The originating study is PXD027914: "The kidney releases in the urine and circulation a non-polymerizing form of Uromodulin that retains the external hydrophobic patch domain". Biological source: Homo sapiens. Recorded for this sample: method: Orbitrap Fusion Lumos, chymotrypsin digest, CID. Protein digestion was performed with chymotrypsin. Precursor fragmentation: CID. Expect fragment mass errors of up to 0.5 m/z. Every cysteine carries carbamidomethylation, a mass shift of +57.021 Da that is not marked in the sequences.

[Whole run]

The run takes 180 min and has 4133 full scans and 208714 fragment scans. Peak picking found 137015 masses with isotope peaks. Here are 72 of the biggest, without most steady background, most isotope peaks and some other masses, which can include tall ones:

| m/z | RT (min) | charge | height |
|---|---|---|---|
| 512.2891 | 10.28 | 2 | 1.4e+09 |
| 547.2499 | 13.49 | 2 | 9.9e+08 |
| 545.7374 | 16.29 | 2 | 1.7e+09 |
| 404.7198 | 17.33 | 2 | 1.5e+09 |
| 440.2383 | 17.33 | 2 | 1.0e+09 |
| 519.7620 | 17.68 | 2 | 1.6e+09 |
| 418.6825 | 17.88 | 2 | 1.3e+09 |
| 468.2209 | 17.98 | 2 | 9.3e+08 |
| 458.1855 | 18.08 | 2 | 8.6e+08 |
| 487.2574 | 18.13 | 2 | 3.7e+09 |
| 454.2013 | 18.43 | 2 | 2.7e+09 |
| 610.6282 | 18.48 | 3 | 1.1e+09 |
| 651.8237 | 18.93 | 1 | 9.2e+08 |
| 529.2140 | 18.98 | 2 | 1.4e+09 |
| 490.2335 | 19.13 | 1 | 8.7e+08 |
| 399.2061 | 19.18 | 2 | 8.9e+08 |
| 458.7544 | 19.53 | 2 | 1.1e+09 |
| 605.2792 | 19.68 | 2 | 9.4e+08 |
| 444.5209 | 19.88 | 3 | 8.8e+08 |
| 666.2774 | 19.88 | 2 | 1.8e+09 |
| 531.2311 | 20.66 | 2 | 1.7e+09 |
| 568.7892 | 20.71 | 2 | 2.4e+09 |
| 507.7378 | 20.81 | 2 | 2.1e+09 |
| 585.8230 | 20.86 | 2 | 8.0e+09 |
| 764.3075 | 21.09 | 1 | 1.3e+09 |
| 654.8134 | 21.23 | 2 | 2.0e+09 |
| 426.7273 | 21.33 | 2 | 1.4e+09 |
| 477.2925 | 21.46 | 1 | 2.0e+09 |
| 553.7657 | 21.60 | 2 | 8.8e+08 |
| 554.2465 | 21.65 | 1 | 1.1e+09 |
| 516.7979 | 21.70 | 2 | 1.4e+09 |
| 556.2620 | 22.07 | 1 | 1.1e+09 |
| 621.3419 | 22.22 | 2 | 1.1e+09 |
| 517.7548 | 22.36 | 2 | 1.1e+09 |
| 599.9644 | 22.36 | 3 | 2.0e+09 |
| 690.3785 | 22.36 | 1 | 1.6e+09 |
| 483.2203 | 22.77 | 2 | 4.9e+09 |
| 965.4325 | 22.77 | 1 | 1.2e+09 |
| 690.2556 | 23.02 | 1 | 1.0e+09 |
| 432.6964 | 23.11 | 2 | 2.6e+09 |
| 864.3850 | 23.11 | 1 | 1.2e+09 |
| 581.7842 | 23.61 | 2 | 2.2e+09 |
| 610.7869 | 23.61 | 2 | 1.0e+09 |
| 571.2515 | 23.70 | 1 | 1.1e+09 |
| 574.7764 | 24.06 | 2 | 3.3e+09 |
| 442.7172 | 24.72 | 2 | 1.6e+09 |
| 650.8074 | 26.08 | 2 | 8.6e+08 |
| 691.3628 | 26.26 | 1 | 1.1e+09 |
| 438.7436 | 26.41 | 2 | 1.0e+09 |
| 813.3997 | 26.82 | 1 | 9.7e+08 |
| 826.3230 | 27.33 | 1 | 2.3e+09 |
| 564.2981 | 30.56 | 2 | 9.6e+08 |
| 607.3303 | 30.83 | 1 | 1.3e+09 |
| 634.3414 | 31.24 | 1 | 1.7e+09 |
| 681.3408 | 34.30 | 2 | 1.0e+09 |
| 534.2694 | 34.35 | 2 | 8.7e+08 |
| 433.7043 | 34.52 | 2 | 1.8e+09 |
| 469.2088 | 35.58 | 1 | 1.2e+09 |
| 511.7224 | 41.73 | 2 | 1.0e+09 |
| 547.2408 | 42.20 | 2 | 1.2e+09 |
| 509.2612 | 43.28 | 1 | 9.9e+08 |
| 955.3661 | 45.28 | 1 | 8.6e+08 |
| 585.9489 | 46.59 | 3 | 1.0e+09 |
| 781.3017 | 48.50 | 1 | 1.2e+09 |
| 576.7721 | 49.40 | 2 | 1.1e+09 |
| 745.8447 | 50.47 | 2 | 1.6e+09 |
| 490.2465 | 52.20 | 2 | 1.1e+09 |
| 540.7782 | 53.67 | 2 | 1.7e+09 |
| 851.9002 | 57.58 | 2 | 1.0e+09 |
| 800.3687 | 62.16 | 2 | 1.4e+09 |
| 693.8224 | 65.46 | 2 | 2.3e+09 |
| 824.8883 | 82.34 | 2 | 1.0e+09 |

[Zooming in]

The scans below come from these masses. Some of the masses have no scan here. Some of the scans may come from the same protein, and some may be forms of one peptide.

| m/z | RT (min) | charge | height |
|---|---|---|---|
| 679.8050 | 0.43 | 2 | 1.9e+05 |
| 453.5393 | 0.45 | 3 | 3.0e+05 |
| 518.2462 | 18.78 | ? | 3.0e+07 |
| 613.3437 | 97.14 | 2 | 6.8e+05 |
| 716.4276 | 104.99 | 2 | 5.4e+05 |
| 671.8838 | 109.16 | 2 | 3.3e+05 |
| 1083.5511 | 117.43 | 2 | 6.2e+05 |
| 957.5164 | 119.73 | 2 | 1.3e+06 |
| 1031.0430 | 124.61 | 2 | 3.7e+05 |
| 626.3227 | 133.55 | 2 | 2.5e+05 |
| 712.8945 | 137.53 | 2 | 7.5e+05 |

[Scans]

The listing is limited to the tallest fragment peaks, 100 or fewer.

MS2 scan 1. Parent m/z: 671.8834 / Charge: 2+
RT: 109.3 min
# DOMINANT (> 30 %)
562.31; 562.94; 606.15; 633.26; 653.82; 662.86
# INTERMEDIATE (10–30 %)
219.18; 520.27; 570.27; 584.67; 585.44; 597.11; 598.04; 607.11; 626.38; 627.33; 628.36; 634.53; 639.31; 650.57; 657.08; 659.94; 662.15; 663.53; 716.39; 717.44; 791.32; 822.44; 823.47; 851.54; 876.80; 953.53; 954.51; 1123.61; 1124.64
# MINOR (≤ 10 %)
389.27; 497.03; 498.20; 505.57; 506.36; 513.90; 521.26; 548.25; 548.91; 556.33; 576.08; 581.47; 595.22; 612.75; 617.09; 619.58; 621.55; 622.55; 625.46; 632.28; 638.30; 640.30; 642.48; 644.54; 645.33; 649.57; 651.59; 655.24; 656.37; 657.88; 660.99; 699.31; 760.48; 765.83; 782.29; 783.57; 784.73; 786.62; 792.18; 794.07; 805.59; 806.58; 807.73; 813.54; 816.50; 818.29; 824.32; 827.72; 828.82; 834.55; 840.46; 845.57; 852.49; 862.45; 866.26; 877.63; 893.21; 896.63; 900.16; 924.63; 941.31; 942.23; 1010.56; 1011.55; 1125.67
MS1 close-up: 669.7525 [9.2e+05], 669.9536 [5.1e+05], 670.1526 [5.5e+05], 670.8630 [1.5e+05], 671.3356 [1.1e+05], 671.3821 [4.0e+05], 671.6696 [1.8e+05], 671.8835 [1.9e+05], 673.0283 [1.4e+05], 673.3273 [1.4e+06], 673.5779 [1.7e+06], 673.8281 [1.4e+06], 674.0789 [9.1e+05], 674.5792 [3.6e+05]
Interpretation: ELRVQPVMGISL at M+1 (prob. 99%)
Explained peaks:
* 219.18 = y2
* 389.27 = y4
* 498.20 = b4
* 520.27 = y5
* 562.31 = b10^2
* 626.38 = b5
* 662.86 = parent-18^2
* 716.39 = y7
* 822.44 = b7
* 953.53 = b8
* 954.51 = b8 13C
* 1010.56 = b9
* 1123.61 = b10

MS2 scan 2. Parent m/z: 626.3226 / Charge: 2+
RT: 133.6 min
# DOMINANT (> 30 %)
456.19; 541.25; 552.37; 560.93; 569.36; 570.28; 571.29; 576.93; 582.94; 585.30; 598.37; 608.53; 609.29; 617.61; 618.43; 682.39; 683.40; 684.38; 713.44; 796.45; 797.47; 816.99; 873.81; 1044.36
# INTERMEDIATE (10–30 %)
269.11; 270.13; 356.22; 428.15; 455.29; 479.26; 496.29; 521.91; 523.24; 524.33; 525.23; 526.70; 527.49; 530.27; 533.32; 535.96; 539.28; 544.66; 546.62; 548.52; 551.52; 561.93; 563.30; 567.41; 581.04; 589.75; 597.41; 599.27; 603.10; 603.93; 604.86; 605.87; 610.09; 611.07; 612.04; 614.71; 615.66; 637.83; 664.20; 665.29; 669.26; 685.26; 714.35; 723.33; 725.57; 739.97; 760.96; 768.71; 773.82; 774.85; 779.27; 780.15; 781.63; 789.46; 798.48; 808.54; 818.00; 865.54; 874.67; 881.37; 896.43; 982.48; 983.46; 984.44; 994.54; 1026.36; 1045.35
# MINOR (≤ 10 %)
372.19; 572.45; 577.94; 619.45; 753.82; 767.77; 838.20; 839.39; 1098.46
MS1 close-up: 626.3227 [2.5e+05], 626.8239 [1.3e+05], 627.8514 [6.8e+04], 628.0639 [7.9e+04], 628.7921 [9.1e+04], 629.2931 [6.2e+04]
Interpretation: GPDWLLDVSHL (prob. 99%)
Explained peaks:
* 269.11 = y2
* 270.13 = b3
* 356.22 = y3
* 455.29 = y4
* 456.19 = b4
* 560.93 = b10^2
* 569.36 = b5
* 570.28 = y5
* 571.29 = y5 13C
* 617.61 = parent-18^2
* 682.39 = b6
* 683.40 = y6
* 684.38 = y6 13C
* 796.45 = y7
* 797.47 = b7
* 798.48 = b7 13C
* 896.43 = b8
* 982.48 = y8
* 983.46 = b9
* 984.44 = b9 13C

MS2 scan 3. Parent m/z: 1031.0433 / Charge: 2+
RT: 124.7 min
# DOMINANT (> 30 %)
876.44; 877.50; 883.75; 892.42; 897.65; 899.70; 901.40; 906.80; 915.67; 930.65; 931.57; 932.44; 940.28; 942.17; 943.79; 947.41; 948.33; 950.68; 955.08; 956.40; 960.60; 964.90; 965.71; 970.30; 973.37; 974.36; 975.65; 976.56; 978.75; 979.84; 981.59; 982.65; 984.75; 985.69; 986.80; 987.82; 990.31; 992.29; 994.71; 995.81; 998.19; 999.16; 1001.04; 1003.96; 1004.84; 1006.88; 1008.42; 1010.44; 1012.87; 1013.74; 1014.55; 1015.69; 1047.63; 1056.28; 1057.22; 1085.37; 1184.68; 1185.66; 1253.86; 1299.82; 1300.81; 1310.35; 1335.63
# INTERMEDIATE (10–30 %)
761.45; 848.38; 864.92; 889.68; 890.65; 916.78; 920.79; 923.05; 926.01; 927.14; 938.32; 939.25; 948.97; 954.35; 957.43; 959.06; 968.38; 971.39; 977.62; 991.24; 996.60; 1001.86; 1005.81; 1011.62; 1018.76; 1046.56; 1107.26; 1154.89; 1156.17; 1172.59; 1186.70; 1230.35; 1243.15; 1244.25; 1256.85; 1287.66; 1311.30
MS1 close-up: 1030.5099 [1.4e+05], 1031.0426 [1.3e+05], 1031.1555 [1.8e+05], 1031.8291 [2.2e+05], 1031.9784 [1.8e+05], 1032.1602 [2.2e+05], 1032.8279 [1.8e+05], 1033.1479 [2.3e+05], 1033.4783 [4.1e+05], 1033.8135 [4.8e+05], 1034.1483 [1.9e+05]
Interpretation: SDSILGEQALAVTDDKVSVL at M+1 (prob. 45%); or other (prob. 55%)
Explained peaks:
* 876.44 = y8
* 877.50 = y8 13C
* 901.40 = b9
* 975.65 = y9
* 976.56 = y9 13C
* 1046.56 = y10
* 1184.68 = b12

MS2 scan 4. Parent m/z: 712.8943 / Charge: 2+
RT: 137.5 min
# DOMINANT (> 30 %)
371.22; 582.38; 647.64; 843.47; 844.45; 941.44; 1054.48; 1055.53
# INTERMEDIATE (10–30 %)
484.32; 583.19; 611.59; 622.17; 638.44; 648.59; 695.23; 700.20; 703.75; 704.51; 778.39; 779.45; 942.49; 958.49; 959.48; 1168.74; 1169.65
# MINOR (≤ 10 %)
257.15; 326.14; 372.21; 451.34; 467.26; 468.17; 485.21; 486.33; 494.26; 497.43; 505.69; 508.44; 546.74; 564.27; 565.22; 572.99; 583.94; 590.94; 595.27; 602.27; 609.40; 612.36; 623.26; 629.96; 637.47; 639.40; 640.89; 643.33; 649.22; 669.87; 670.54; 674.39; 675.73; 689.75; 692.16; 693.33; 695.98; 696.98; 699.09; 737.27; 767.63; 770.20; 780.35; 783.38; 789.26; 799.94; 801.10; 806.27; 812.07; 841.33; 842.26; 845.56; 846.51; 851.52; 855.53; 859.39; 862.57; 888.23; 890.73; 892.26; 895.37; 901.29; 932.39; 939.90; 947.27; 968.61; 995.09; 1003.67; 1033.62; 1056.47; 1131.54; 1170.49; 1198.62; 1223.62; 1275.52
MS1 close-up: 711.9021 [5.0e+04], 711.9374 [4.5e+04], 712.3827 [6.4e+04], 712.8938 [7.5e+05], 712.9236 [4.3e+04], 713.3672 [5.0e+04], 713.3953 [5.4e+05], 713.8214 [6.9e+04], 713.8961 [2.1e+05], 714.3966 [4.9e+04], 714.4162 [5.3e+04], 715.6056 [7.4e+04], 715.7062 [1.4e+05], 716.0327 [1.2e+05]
Interpretation: GQAPLDPVYLPAAL (prob. 90%)
Explained peaks:
* 257.15 = b3
* 326.14 = a4
* 371.22 = y4
* 372.21 = y4 13C
* 467.26 = b5
* 484.32 = y5
* 485.21 = y5 13C
* 564.27 = b6-18
* 582.38 = b6
* 703.75 = parent-18^2
* 778.39 = b8
* 843.47 = y8
* 941.44 = b9
* 942.49 = b9 13C
* 958.49 = y9
* 959.48 = y9 13C
* 1054.48 = b10
* 1055.53 = b10 13C
* 1168.74 = y11
* 1169.65 = y11 13C

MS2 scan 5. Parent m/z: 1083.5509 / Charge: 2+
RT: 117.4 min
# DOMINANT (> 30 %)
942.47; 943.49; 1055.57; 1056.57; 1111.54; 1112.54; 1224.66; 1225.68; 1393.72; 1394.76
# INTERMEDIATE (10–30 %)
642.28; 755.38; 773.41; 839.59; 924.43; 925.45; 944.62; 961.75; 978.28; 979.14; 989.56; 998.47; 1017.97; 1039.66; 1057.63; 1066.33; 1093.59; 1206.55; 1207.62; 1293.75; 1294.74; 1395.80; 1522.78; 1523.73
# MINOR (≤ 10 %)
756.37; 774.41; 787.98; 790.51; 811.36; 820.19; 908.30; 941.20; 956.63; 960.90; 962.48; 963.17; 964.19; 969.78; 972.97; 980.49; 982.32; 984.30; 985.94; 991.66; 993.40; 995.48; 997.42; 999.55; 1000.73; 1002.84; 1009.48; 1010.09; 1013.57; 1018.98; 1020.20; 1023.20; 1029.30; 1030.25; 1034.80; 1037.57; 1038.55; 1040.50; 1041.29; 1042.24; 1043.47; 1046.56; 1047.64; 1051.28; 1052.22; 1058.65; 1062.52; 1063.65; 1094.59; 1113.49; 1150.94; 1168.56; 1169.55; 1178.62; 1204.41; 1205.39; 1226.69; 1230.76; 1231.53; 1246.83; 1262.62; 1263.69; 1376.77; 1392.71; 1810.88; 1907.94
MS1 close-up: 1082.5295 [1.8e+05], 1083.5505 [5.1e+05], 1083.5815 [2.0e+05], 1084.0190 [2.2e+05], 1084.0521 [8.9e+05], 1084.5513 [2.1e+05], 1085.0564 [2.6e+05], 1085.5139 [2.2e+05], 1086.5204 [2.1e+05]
Interpretation: GLSVSAEEPGAILPAEEQGAQL (prob. 90%)
Explained peaks:
* 755.38 = b8-18
* 773.41 = b8
* 774.41 = y7
* 924.43 = y9-18
* 925.45 = y9-17
* 942.47 = y9
* 943.49 = y9 13C
* 980.49 = b11-18
* 998.47 = b11
* 999.55 = b11 13C
* 1037.57 = y10-18
* 1038.55 = y10-17
* 1055.57 = y10
* 1056.57 = y10 13C
* 1093.59 = b12-18
* 1094.59 = b12-18 13C
* 1111.54 = b12
* 1112.54 = b12 13C
* 1168.56 = y11
* 1169.55 = y11 13C
* 1206.55 = b13-18
* 1207.62 = b13-18 13C
* 1224.66 = b13
* 1225.68 = b13 13C
* 1293.75 = a14
* 1376.77 = y14-17
* 1392.71 = b15
* 1393.72 = y14
* 1522.78 = y15
* 1523.73 = y15 13C

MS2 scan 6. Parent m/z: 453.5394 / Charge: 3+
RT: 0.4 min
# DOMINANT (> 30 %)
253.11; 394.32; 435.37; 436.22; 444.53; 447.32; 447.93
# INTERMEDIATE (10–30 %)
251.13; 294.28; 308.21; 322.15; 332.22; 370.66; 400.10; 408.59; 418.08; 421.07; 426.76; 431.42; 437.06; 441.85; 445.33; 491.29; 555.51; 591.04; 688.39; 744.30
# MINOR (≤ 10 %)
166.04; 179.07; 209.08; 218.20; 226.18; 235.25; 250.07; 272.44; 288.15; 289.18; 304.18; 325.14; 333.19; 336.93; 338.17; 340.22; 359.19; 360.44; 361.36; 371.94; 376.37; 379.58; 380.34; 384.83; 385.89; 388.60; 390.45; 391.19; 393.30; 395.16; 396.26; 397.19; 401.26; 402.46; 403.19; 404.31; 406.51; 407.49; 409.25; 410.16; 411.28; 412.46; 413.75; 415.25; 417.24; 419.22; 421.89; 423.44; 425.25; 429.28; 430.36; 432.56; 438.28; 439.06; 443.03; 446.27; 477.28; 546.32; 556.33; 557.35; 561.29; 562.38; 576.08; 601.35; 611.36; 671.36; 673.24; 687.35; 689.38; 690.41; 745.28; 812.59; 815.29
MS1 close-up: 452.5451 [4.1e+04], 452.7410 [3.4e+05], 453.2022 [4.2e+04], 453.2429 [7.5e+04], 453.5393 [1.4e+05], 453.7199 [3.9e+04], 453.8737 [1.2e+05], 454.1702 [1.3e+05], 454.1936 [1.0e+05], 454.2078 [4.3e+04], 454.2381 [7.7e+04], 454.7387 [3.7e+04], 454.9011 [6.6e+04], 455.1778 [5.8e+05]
Interpretation: HATHPAGTAHQAC (prob. 99%)
Explained peaks:
* 179.07 = y1
* 209.08 = b2
* 250.07 = y2
* 308.21 = b6^2
* 370.66 = b11^3
* 394.32 = b12^3
* 429.28 = b4-18
* 447.32 = b4
* 491.29 = b10^2
* 555.51 = b11^2
* 591.04 = b12^2
* 687.35 = y6
* 744.30 = y7
* 745.28 = y7 13C
* 815.29 = y8

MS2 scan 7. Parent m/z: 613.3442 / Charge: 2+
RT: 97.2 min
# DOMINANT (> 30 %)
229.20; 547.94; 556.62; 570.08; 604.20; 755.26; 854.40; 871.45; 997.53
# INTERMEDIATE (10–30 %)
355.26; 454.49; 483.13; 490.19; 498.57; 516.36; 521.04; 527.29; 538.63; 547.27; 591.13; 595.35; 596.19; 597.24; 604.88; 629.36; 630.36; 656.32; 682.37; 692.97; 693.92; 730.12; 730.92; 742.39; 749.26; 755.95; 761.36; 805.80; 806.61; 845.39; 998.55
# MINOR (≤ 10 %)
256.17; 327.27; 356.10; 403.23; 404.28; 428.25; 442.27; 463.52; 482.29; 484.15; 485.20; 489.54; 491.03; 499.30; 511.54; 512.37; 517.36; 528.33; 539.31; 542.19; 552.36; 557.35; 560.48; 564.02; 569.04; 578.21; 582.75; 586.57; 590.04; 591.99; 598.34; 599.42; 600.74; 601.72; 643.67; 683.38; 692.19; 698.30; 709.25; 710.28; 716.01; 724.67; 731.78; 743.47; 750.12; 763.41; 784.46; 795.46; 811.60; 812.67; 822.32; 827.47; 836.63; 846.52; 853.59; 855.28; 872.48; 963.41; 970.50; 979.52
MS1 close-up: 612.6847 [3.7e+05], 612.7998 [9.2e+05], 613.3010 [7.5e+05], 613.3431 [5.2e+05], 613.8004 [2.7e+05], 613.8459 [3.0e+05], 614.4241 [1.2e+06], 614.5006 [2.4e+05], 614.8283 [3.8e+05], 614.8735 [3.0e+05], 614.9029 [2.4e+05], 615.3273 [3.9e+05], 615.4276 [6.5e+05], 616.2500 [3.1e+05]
Interpretation: GVVVSGAGAEGLPL (prob. 99%)
Explained peaks:
* 229.20 = y2
* 256.17 = b3
* 327.27 = a4
* 355.26 = b4
* 356.10 = b4 13C
* 442.27 = b5
* 499.30 = b6
* 552.36 = b7-18
* 570.08 = b7
* 604.20 = parent-18^2
* 656.32 = y7
* 698.30 = b9
* 784.46 = y9
* 827.47 = b10
* 871.45 = y10
* 872.48 = y10 13C
* 970.50 = y11
* 979.52 = b12-18
* 997.53 = b12
* 998.55 = b12 13C

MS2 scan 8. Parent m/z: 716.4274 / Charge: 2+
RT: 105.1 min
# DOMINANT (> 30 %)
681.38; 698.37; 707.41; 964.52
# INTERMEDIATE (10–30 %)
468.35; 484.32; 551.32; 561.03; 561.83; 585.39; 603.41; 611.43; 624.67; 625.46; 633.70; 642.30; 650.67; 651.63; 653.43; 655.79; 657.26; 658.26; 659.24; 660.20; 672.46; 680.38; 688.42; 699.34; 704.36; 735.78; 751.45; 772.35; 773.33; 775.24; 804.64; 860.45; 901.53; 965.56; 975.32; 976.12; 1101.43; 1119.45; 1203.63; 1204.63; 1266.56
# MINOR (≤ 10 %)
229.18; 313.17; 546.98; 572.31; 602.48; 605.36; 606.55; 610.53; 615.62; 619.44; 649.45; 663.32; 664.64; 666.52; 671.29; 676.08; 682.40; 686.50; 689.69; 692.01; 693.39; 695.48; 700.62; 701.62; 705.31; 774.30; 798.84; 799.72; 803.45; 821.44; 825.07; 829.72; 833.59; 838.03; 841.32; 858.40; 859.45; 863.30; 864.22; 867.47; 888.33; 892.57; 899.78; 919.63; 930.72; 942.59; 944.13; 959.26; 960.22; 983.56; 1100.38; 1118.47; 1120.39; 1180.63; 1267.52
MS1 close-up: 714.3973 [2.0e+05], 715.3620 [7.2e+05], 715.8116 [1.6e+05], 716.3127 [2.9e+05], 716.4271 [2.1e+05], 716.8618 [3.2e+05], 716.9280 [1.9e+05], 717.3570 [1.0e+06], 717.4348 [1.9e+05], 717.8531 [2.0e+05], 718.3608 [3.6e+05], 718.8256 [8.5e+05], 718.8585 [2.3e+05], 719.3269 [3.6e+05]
Interpretation: LLLQPWPRAQPL (prob. 99%)
Explained peaks:
* 229.18 = y2
* 468.35 = b4
* 546.98 = y9^2
* 603.41 = y10^2
* 663.32 = y6-18
* 681.38 = y6
* 682.40 = y6 13C
* 707.41 = parent-18^2
* 751.45 = b6
* 867.47 = y7
* 964.52 = y8
* 965.56 = y8 13C
* 1203.63 = b10
* 1204.63 = b10 13C

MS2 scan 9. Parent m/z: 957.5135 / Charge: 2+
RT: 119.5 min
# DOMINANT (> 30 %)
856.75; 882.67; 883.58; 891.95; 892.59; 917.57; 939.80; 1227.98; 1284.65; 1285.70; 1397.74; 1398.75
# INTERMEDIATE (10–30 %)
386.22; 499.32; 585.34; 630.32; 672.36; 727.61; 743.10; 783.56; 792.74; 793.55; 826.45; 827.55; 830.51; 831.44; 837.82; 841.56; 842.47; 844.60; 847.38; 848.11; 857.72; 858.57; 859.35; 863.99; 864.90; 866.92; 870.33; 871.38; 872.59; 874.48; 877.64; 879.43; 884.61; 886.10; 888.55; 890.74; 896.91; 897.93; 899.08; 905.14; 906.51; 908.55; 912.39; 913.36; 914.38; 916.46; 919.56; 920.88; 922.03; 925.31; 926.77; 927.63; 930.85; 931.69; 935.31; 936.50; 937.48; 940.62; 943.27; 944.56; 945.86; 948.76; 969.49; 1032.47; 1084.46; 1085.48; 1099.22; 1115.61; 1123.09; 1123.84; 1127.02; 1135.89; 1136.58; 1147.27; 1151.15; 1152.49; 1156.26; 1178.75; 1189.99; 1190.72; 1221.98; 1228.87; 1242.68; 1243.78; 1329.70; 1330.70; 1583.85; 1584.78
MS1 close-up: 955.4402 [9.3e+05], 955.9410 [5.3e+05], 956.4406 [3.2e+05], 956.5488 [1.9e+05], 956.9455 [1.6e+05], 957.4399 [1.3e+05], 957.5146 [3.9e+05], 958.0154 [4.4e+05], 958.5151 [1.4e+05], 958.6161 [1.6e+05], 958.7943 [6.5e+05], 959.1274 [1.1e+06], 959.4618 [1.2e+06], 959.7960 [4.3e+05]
Interpretation: SIEVRSPLSDSILGEQAL (prob. 99%)
Explained peaks:
* 585.34 = b5
* 630.32 = y6
* 672.36 = b6
* 830.51 = y8
* 831.44 = y8 13C
* 882.67 = b8
* 891.95 = b17^2
* 948.76 = parent-18^2
* 969.49 = b9
* 1032.47 = y10
* 1084.46 = b10
* 1085.48 = b10 13C
* 1242.68 = y12
* 1284.65 = b12
* 1285.70 = b12 13C
* 1329.70 = y13
* 1330.70 = y13 13C
* 1397.74 = b13
* 1398.75 = b13 13C
* 1583.85 = b15

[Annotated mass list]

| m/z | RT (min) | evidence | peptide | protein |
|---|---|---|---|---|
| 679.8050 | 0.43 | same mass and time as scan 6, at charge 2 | HATHPAGTAHQAC | TMEM132A |
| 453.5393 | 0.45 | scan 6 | HATHPAGTAHQAC | TMEM132A |
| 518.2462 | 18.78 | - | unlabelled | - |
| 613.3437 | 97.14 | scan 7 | GVVVSGAGAEGLPL | TMEM132A |
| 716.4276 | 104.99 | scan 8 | LLLQPWPRAQPL | TMEM132A |
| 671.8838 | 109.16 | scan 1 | ELRVQPVMGISL at M+1 | TMEM132A |
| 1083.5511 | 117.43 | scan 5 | GLSVSAEEPGAILPAEEQGAQL | TMEM132A |
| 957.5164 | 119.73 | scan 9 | SIEVRSPLSDSILGEQAL | TMEM132A |
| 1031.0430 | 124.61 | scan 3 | SDSILGEQALAVTDDKVSVL at M+1 (only a guess) | TMEM132A, if the peptide is right |
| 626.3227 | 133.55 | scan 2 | GPDWLLDVSHL | TMEM132A |
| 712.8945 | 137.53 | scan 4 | GQAPLDPVYLPAAL | TMEM132A |

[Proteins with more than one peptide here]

- Scans 1, 2, 4, 5, 6, 7, 8 and 9: 8 peptides of Transmembrane protein 132A (TMEM132A, Q24JP5). These scans cover residues 37-50, 82-93, 163-175, 570-580, 610-627, 638-649 and 703-738 of its 1023 residues. Scan 3 may belong here too.